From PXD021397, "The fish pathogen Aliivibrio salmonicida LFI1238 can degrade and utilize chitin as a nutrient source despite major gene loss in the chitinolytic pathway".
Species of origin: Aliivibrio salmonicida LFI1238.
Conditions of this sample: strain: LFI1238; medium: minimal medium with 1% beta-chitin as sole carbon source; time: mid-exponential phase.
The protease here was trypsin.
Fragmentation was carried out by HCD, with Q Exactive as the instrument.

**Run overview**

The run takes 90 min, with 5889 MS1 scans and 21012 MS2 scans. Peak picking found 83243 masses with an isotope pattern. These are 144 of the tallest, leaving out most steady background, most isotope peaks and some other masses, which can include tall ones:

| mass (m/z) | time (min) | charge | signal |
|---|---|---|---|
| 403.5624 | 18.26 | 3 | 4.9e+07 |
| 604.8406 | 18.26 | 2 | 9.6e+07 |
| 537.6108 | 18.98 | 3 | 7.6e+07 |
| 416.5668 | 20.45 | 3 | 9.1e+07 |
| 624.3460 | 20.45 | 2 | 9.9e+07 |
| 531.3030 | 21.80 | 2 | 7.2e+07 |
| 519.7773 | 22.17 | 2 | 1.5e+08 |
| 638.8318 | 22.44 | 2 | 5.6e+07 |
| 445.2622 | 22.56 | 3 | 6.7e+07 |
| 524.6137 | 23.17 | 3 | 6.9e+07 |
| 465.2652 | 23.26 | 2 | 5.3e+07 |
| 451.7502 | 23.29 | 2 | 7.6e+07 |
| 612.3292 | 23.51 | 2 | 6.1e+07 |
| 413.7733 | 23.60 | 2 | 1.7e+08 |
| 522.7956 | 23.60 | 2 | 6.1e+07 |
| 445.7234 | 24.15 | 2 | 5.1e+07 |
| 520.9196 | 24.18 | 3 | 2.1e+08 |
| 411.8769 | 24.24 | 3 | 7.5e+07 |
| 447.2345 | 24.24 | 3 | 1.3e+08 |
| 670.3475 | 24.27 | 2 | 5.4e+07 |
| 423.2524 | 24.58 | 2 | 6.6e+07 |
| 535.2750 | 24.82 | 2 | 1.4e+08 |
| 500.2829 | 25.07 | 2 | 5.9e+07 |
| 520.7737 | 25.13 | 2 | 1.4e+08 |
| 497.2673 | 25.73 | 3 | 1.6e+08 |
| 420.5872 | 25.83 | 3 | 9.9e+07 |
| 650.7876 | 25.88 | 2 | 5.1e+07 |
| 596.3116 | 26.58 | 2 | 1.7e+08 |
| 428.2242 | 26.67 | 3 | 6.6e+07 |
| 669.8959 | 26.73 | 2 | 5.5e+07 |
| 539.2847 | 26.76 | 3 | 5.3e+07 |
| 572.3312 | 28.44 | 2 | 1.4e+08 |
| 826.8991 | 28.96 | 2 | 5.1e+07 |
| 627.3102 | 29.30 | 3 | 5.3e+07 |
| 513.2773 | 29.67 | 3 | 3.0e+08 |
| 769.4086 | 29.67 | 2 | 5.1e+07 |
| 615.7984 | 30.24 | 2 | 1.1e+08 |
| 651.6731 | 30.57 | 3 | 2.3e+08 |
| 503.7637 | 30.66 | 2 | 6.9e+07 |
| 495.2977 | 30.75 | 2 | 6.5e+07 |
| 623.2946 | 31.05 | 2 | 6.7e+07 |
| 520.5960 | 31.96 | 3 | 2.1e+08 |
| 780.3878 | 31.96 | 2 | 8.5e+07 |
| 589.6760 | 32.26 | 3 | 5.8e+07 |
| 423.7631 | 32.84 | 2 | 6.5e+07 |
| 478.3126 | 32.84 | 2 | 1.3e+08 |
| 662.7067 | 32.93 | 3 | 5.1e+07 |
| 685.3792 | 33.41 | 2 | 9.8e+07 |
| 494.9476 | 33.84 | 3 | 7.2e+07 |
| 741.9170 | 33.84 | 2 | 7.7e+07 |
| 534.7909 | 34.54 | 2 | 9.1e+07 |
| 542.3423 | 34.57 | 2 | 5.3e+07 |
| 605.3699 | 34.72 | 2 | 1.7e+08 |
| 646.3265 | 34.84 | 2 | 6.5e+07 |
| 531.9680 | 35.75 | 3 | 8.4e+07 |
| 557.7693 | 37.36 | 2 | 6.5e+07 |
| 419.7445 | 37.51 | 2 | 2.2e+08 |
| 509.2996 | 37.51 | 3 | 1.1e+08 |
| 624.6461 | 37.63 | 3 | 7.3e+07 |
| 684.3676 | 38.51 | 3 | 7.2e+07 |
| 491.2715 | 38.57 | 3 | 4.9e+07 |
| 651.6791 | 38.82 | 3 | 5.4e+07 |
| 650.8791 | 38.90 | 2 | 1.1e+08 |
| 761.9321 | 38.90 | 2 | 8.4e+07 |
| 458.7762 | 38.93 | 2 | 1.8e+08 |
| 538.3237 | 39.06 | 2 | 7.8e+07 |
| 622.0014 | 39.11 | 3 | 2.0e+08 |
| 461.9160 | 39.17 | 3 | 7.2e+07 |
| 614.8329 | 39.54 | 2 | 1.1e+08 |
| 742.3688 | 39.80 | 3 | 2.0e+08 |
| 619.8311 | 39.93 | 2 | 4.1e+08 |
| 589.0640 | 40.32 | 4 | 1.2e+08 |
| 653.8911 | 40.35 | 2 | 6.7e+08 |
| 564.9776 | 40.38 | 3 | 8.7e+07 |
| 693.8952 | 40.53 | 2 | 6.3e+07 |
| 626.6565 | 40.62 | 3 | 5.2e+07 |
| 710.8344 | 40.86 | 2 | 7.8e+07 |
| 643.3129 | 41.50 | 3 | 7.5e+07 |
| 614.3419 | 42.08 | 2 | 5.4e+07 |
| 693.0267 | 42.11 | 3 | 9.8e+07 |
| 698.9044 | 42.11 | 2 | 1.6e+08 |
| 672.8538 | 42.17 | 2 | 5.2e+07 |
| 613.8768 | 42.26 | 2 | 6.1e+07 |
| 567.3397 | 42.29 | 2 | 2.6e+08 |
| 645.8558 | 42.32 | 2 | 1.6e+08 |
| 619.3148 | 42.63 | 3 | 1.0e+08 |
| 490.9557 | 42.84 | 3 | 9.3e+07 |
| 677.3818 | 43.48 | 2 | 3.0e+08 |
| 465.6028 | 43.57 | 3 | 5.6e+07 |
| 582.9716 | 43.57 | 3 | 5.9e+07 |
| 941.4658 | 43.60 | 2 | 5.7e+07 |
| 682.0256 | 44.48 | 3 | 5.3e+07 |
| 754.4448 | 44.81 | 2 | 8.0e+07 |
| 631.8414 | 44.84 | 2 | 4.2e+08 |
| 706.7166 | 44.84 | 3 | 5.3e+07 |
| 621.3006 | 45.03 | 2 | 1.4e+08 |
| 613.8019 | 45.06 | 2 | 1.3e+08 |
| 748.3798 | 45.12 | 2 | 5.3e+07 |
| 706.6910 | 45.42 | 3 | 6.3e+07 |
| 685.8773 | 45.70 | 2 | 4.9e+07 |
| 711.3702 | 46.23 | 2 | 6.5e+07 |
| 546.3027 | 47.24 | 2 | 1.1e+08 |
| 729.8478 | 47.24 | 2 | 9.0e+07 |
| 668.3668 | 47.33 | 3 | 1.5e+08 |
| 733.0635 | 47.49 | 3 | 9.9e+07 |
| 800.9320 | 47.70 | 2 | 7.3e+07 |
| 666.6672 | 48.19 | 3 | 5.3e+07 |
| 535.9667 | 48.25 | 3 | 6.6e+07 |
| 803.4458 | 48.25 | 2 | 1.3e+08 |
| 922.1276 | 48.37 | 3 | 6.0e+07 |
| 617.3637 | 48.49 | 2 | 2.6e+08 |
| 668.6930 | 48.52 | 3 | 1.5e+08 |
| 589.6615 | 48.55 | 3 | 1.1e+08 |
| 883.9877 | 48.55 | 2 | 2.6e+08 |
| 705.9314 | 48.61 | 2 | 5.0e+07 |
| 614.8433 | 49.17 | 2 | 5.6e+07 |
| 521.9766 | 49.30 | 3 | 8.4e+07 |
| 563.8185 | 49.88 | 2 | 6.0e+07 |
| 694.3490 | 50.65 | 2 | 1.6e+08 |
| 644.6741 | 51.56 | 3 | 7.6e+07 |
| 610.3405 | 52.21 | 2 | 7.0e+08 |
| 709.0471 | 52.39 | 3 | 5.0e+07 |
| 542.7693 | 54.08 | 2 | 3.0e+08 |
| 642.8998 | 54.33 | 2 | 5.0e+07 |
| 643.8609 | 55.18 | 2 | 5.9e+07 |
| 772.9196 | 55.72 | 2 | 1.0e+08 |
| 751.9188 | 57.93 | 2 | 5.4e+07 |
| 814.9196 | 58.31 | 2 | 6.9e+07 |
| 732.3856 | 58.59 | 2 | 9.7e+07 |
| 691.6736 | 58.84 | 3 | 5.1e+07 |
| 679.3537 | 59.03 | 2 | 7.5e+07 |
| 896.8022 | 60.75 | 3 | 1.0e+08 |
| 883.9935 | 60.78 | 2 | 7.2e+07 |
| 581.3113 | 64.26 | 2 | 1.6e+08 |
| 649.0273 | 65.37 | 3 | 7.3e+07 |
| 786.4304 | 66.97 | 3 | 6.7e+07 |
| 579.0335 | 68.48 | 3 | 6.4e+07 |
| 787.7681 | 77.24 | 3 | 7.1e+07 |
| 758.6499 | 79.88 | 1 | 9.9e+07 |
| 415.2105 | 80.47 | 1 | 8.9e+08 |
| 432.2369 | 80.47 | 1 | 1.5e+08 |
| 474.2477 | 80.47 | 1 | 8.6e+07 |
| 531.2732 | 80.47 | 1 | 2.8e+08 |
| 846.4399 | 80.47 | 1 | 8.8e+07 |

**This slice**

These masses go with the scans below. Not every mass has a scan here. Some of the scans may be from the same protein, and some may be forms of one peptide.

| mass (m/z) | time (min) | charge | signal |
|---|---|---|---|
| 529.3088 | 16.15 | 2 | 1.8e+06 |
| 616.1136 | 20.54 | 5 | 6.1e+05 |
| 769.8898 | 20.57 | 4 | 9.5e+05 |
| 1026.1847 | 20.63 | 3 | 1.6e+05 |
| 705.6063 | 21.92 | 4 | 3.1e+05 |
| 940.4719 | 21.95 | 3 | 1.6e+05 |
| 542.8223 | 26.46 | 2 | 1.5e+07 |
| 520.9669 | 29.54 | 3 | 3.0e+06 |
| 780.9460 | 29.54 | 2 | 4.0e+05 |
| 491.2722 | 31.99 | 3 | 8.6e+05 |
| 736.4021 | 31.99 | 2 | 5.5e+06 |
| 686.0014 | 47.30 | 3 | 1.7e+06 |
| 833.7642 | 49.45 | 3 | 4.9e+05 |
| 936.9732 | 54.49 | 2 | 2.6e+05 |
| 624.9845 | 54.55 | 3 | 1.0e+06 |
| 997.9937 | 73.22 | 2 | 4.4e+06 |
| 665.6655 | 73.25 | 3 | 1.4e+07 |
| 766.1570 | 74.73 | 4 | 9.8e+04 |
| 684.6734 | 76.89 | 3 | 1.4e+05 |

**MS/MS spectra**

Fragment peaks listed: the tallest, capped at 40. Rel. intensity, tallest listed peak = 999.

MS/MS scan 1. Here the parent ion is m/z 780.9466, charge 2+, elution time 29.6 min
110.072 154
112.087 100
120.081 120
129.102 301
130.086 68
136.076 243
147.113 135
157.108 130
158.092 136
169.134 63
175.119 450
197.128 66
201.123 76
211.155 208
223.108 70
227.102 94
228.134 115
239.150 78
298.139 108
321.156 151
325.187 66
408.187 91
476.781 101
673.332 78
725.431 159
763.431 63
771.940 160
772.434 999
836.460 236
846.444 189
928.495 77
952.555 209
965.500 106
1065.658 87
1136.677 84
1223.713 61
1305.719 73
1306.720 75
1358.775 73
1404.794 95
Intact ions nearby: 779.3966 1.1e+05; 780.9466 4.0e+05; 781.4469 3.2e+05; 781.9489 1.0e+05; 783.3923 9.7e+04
Assigned peaks: 772.434 (parent-NH3²⁺), 175.119 (y1), 136.076 (immonium Y), 836.460 (y8), 952.555 (b9), 771.940 (parent-H2O²⁺), 725.431 (b6), 321.156 (y2-NH3), 158.092 (y1-NH3), 157.108 (y1-H2O), 228.134 (int(VQ)), 965.500 (y9), 476.781 (b9²⁺), 112.087 (immonium R-NH3), 1404.794 (y13), 408.187 (y3-NH3), 1136.677 (b11), 239.150 (b2-NH3), 1306.720 (y12 13C), 1305.719 (y12), 1223.713 (b12)
Ranking:
- RVQLVEGVALASYR - 99%
Source protein: Elongation factor Ts (tsf, B6EK56)

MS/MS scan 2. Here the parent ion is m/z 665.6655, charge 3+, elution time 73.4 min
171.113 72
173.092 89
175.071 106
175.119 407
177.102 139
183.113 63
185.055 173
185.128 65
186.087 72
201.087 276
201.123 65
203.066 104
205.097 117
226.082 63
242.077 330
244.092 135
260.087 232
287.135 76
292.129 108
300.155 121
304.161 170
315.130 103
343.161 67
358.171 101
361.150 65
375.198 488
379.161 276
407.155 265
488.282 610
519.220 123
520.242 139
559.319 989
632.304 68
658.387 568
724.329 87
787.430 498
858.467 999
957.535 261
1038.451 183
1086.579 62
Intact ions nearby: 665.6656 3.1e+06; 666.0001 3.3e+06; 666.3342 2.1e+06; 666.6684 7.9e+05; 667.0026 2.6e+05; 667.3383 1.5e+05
Assigned peaks: 858.467 (y8), 559.319 (y5), 488.282 (y4), 658.387 (y6), 787.430 (y7), 375.198 (y3), 175.119 (y1), 242.077 (b3-H2O), 201.087 (int(AE)), 379.161 (a4), 407.155 (b4), 957.535 (y9), 260.087 (b3), 1038.451 (b10), 185.055 (b2-H2O), 304.161 (y2), 177.102 (int(GF-CO)), 520.242 (b5), 244.092 (int(NE)), 300.155 (int(EVA)), 205.097 (int(GF)), 292.129 (int(SGF)), 175.071 (a2), 203.066 (b2), 315.130 (int(ANE)), 358.171 (y3-NH3), 173.092 (int(AE-CO)), 724.329 (b7), 287.135 (y2-NH3), 186.087 (int(AN)), 171.113 (int(LG)), 343.161 (int(NEV)), 185.128 (int(AL)), 226.082 (int(NE-H2O)), 1086.579 (y10)
Ranking:
- DSGFLGFANEVAEVALAER - 99%
Source protein: Elongation factor Ts (tsf, B6EK56)

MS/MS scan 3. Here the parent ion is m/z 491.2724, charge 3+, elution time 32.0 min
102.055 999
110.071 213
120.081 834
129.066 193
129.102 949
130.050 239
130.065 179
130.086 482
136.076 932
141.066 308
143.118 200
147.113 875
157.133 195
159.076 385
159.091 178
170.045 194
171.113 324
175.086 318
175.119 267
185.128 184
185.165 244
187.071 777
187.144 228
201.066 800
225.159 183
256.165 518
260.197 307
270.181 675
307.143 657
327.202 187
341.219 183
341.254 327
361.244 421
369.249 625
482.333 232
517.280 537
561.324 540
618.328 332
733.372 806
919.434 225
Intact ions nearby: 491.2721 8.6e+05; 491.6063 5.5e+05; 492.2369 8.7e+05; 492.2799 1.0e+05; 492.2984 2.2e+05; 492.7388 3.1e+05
Assigned peaks: 102.055 (immonium E), 129.102 (y1-H2O), 147.113 (y1), 733.372 (y7), 270.181 (b3), 369.249 (b4), 561.324 (y5), 256.165 (int(GVV)), 130.086 (y1-NH3), 361.244 (y3), 341.254 (a4), 171.113 (b2), 260.197 (y2), 482.333 (b5), 919.434 (y9), 143.118 (a2), 341.219 (int(VIAG))
Ranking:
- IGVVIAGEGDAETLK - 99%
Source protein: Elongation factor Ts (tsf, B6EK56)

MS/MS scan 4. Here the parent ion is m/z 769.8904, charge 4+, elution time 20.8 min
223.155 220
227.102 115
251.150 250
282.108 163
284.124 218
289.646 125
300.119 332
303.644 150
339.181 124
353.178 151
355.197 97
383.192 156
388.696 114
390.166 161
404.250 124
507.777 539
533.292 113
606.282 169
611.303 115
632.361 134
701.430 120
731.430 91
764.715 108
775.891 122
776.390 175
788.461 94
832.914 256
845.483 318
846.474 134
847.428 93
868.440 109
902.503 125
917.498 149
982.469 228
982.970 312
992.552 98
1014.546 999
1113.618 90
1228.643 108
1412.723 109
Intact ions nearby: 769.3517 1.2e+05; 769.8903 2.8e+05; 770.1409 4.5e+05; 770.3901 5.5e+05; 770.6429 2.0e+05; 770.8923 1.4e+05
Assigned peaks: 1014.546 (y9), 507.777 (y9²⁺), 300.119 (int(PSD)), 982.970 (b18²⁺ 13C), 832.914 (b15²⁺), 251.150 (b2), 982.469 (b18²⁺), 223.155 (a2), 284.124 (int(PAD)), 776.390 (b7), 606.282 (b5), 282.108 (int(PSD-H2O)), 390.166 (int(PEY)), 383.192 (int(DVPA)), 353.178 (b6²⁺), 303.644 (b5²⁺), 917.498 (y8), 632.361 (y5), 404.250 (y3), 775.891 (b14²⁺), 611.303 (int(PADVVE)), 227.102 (int(PE)), 388.696 (b7²⁺), 533.292 (y4), 1412.723 (y13), 1228.643 (y11), 355.197 (int(KPE)), 847.428 (b8), 731.430 (y6), 1113.618 (y10)
Ranking:
- HIAM[Oxidation]HVAASKPEYVNPSDVPADVVEKEK - 99%
Source protein: Elongation factor Ts (tsf, B6EK56)

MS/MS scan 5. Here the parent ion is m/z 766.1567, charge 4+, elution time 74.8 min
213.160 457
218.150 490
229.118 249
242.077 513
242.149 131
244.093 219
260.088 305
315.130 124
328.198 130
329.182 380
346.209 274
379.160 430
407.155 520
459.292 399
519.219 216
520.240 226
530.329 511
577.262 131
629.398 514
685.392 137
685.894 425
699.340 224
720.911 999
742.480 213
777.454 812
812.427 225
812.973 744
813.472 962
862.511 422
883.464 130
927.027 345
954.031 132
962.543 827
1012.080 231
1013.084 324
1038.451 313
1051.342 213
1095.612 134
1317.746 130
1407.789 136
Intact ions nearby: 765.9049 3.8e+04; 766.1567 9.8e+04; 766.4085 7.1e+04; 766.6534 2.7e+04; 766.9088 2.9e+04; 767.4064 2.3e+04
Assigned peaks: 720.911 (y13²⁺), 813.472 (y15²⁺ 13C), 962.543 (y18²⁺), 777.454 (y14²⁺), 812.973 (y15²⁺), 407.155 (b4), 629.398 (y6), 242.077 (b3-H2O), 530.329 (y5), 218.150 (y2), 213.160 (int(IV)), 379.160 (a4), 685.894 (y12²⁺ 13C), 862.511 (y16²⁺), 459.292 (y4), 329.182 (y3-NH3), 927.027 (y17²⁺), 1038.451 (b10), 260.088 (b3), 346.209 (y3), 229.118 (int(EV)), 1012.080 (y19²⁺), 520.240 (b5), 244.093 (int(NE)), 742.480 (y7), 685.392 (y12²⁺), 954.031 (y18-NH3²⁺), 577.262 (b6), 242.149 (int(LQ)), 328.198 (y3-H2O), 315.130 (int(ANE))
Ranking:
- DSGFLGFANEVAEVALAERLNDIVALQAK as its M+1 isotope - 99%
Source protein: Elongation factor Ts (tsf, B6EK56)

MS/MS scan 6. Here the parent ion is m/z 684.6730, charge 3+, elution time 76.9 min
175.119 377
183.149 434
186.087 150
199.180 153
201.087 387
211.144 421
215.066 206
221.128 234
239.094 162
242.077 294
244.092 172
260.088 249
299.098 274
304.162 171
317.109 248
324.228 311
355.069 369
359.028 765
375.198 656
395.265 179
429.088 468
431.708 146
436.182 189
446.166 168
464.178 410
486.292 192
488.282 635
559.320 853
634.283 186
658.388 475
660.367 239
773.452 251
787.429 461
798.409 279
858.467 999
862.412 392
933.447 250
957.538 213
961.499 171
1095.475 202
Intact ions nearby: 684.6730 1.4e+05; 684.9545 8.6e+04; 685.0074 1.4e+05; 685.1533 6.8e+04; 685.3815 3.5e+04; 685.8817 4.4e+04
Against scan 2, this peptide measures about 57.02 Da heavier. Shared peaks include that scan's y2, y3, y4, y5, y6, y7, y8 and y9. Shifted by that mass: scan 2's b2 to 260.088, b3 to 317.109, b4 to 464.178, b10 to 1095.475.
Assigned peaks: 858.467 (y8), 559.320 (y5), 375.198 (y3), 488.282 (y4), 658.388 (y6), 787.429 (y7), 464.178 (b4), 201.087 (int(AE)), 175.119 (y1), 242.077 (b2-H2O), 299.098 (b3-H2O), 260.088 (b2), 317.109 (b3), 957.538 (y9), 1095.475 (b10), 436.182 (a4), 634.283 (b6), 244.092 (int(NE)), 304.162 (y2), 446.166 (b4-H2O), 186.087 (int(AN))
Ranking:
- [Carbamidomethyl]-DSGFLGFANEVAEVALAER - 70%
Source protein: Elongation factor Ts (tsf, B6EK56), if the peptide is right

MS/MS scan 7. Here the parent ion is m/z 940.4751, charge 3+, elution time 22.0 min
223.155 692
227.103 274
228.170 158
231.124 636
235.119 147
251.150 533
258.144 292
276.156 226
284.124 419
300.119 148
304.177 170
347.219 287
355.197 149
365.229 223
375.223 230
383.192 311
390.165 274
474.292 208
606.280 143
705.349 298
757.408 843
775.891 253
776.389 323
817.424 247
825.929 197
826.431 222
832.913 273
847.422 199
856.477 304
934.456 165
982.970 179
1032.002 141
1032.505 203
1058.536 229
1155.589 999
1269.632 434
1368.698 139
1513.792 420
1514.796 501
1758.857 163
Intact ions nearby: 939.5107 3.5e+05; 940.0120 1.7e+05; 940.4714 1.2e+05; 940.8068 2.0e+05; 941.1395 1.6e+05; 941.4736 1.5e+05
Against scan 4, this peptide measures about 257.13 Da lighter. Recurring here: scan 4's b2, b5, b7, b8, b14²⁺ and b15²⁺. Shifted by that mass: scan 4's y4 to 276.156 (y2 here), y5 to 375.223 (y3 here), y6 to 474.292 (y4 here), y9 to 757.408 (y7 here), y10 to 856.477 (y8 here).
Assigned peaks: 1155.589 (y11), 757.408 (y7), 223.155 (a2), 251.150 (b2), 1269.632 (y12), 284.124 (int(PAD)), 776.389 (b7), 383.192 (int(DVPA)), 856.477 (y8), 705.349 (b6), 258.144 (y2-H2O), 227.103 (int(PE)), 390.165 (int(PEY)), 832.913 (b15²⁺), 775.891 (b14²⁺), 375.223 (y3), 1058.536 (y10), 276.156 (y2), 474.292 (y4), 1032.505 (b19²⁺ 13C), 847.422 (b8), 304.177 (b3-H2O), 934.456 (b9), 355.197 (int(KPE)), 300.119 (int(PSD)), 606.280 (b5), 1032.002 (b19²⁺), 1368.698 (y13)
Ranking:
- HIAM[Oxidation]HVAASKPEYVNPSDVPADVVEK - 99%
Source protein: Elongation factor Ts (tsf, B6EK56)

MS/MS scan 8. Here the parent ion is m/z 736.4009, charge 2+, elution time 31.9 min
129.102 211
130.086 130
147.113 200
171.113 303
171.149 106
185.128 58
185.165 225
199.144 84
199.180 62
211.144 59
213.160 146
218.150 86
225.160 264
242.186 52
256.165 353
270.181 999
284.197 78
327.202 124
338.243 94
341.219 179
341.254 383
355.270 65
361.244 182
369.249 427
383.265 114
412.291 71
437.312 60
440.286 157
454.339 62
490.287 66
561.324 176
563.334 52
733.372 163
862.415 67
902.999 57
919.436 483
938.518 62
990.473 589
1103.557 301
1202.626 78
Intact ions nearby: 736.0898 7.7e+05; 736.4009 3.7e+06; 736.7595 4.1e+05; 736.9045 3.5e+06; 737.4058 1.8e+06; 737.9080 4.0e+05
Same neutral mass as scan 3, at another charge and at about the same time. Shared peaks include that scan's b2, b3, b4, y1, y3, y5, y7 and y9.
Assigned peaks: 270.181 (b3), 990.473 (y10), 919.436 (y9), 369.249 (b4), 341.254 (a4), 256.165 (int(GVV)), 171.113 (b2), 1103.557 (y11), 185.165 (int(VI-CO)), 129.102 (y1-H2O), 147.113 (y1), 361.244 (y3), 341.219 (int(VIAG)), 561.324 (y5), 733.372 (y7), 213.160 (int(VI)), 130.086 (y1-NH3), 383.265 (int(VVIA)), 171.149 (int(VV-CO)), 199.144 (int(VV)), 284.197 (int(VIA)), 1202.626 (y12), 862.415 (y8), 490.287 (y4), 185.128 (int(IA)), 242.186 (a3)
Ranking:
- IGVVIAGEGDAETLK - 99%
Source protein: Elongation factor Ts (tsf, B6EK56)

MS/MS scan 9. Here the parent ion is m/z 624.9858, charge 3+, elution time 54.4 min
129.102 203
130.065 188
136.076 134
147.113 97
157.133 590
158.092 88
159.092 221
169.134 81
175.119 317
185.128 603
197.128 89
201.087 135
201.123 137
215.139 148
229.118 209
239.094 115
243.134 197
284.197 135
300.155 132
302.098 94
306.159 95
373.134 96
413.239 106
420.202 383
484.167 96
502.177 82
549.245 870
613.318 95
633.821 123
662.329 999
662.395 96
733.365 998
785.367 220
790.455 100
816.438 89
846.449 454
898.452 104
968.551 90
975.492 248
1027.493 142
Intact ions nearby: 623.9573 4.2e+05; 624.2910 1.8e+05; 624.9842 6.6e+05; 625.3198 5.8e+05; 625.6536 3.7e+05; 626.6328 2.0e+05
Assigned peaks: 662.329 (y5), 733.365 (y6), 549.245 (y4), 185.128 (b2), 157.133 (a2), 846.449 (y7), 420.202 (y3), 175.119 (y1), 975.492 (y8), 785.367 (b8), 229.118 (int(VE)), 243.134 (int(IE)), 215.139 (int(IE-CO)), 1027.493 (b10), 201.123 (int(VE-CO)), 201.087 (int(EA)), 284.197 (b3), 300.155 (int(VEA)), 413.239 (b4), 898.452 (b9), 373.134 (int(AEGD)), 613.318 (b6), 306.159 (y2), 302.098 (int(EGD)), 158.092 (y1-NH3)
Ranking:
- ALVEAEGDIELAIENMR - 99%
Source protein: Elongation factor Ts (tsf, B6EK56)

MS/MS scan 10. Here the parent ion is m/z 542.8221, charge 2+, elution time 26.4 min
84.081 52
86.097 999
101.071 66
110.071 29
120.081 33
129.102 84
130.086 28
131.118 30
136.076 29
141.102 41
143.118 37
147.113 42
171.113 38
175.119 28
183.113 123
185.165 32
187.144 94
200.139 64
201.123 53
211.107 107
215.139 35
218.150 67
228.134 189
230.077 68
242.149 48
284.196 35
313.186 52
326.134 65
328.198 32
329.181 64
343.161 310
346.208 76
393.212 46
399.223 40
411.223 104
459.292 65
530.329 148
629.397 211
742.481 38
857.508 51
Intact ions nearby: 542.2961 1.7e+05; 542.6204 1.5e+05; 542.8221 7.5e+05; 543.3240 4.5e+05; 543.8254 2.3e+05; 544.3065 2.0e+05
Assigned peaks: 86.097 (immonium L/I), 343.161 (b3), 629.397 (y6), 228.134 (b2), 530.329 (y5), 211.107 (b2-NH3), 129.102 (y1-H2O), 346.208 (y3), 230.077 (int(ND)), 218.150 (y2), 101.071 (immonium Q), 459.292 (y4), 326.134 (b3-NH3), 329.181 (y3-NH3), 200.139 (a2), 201.123 (y2-NH3), 313.186 (int(ALQ)), 84.081 (immonium K-NH3), 857.508 (y8), 242.149 (int(LQ)), 147.113 (y1), 399.223 (int(DIVA)), 171.113 (int(VA)), 742.481 (y7), 143.118 (int(VA-CO)), 284.196 (int(IVA)), 328.198 (y3-H2O), 130.086 (y1-NH3)
Ranking:
- LNDIVALQAK - 99%
Source protein: Elongation factor Ts (tsf, B6EK56)

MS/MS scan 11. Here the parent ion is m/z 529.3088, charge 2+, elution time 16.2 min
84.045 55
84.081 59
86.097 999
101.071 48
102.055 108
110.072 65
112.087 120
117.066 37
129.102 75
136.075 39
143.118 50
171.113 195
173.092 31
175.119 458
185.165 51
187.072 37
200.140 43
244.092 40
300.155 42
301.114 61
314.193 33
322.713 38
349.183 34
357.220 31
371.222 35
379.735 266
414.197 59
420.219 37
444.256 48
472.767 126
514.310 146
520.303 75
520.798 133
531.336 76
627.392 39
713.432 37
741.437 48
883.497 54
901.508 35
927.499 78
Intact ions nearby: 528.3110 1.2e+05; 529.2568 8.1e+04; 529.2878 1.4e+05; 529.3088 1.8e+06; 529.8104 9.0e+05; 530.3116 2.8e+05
Assigned peaks: 86.097 (immonium L/I), 175.119 (y1), 379.735 (y6²⁺), 171.113 (b2), 514.310 (y4-NH3), 520.798 (parent-NH3²⁺), 472.767 (y8²⁺), 112.087 (immonium R-NH3), 102.055 (immonium E), 927.499 (y8-NH3), 531.336 (y4), 520.303 (parent-H2O²⁺), 301.114 (int(GEN)), 414.197 (b4), 84.045 (immonium E-H2O), 883.497 (b8), 143.118 (a2), 741.437 (y6-NH3), 444.256 (y7²⁺), 300.155 (b3), 244.092 (int(EN)), 627.392 (y5-NH3), 322.713 (y5²⁺), 187.072 (int(GE)), 371.222 (y6-NH3²⁺), 314.193 (y2-NH3)
Ranking:
- IGENISIRR - 99%
Source protein: Elongation factor Ts (tsf, B6EK56)

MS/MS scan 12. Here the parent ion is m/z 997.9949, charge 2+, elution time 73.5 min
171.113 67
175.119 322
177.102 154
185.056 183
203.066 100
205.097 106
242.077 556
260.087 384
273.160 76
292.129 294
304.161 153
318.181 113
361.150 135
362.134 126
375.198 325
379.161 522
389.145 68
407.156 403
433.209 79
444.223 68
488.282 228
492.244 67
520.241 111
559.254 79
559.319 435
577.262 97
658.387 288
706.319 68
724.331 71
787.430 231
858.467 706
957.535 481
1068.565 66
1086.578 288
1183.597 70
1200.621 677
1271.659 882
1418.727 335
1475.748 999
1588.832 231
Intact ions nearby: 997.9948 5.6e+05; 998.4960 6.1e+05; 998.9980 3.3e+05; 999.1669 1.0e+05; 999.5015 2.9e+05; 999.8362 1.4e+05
The same neutral mass as scan 2, at another charge and at about the same time. Shared peaks include that scan's y3, y4, y5, y6, y7, y8, y9 and y10.
Assigned peaks: 1475.748 (y14), 1271.659 (y12), 858.467 (y8), 1200.621 (y11), 242.077 (b3-H2O), 379.161 (a4), 957.535 (y9), 559.319 (y5), 407.156 (b4), 260.087 (b3), 1418.727 (y13), 375.198 (y3), 175.119 (y1), 292.129 (int(SGF)), 1086.578 (y10), 658.387 (y6), 1588.832 (y15), 787.430 (y7), 488.282 (y4), 185.056 (b2-H2O), 177.102 (int(GF-CO)), 304.161 (y2), 318.181 (int(GFL)), 520.241 (b5), 205.097 (int(GF)), 203.066 (b2), 577.262 (b6), 559.254 (b6-H2O), 724.331 (b7), 1183.597 (y11-NH3), 389.145 (b4-H2O), 706.319 (b7-H2O), 171.113 (int(LG)), 492.244 (a5), 1068.565 (y10-H2O)
Ranking:
- DSGFLGFANEVAEVALAER - 99%
Source protein: Elongation factor Ts (tsf, B6EK56)

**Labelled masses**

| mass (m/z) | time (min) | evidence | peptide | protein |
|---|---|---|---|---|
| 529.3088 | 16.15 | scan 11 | IGENISIRR | tsf |
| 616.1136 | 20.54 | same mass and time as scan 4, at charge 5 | HIAM[Oxidation]HVAASKPEYVNPSDVPADVVEKEK | tsf |
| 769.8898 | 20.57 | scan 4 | HIAM[Oxidation]HVAASKPEYVNPSDVPADVVEKEK | tsf |
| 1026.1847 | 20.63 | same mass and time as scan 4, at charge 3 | HIAM[Oxidation]HVAASKPEYVNPSDVPADVVEKEK | tsf |
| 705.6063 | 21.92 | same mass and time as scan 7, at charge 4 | HIAM[Oxidation]HVAASKPEYVNPSDVPADVVEK | tsf |
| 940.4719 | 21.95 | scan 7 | HIAM[Oxidation]HVAASKPEYVNPSDVPADVVEK | tsf |
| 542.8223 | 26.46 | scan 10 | LNDIVALQAK | tsf |
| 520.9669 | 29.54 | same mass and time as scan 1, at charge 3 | RVQLVEGVALASYR | tsf |
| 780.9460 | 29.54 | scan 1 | RVQLVEGVALASYR | tsf |
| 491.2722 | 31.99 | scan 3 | IGVVIAGEGDAETLK | tsf |
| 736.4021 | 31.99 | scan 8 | IGVVIAGEGDAETLK | tsf |
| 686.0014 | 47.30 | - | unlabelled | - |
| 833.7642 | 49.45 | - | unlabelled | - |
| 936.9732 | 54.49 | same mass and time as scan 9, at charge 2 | ALVEAEGDIELAIENMR | tsf |
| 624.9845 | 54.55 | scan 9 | ALVEAEGDIELAIENMR | tsf |
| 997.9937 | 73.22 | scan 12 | DSGFLGFANEVAEVALAER | tsf |
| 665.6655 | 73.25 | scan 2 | DSGFLGFANEVAEVALAER | tsf |
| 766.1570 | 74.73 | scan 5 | DSGFLGFANEVAEVALAERLNDIVALQAK as its M+1 isotope | tsf |
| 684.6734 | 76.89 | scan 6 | [Carbamidomethyl]-DSGFLGFANEVAEVALAER (uncertain) | tsf, if the peptide is right |

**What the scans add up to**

- Scans 1, 2, 3, 4, 5, 7, 8, 9, 10, 11 and 12: 9 peptides of Elongation factor Ts (tsf, B6EK56). These scans cover residues 26-42, 86-114, 126-147 and 152-194 of its 282 residues. Scan 6 may belong here too.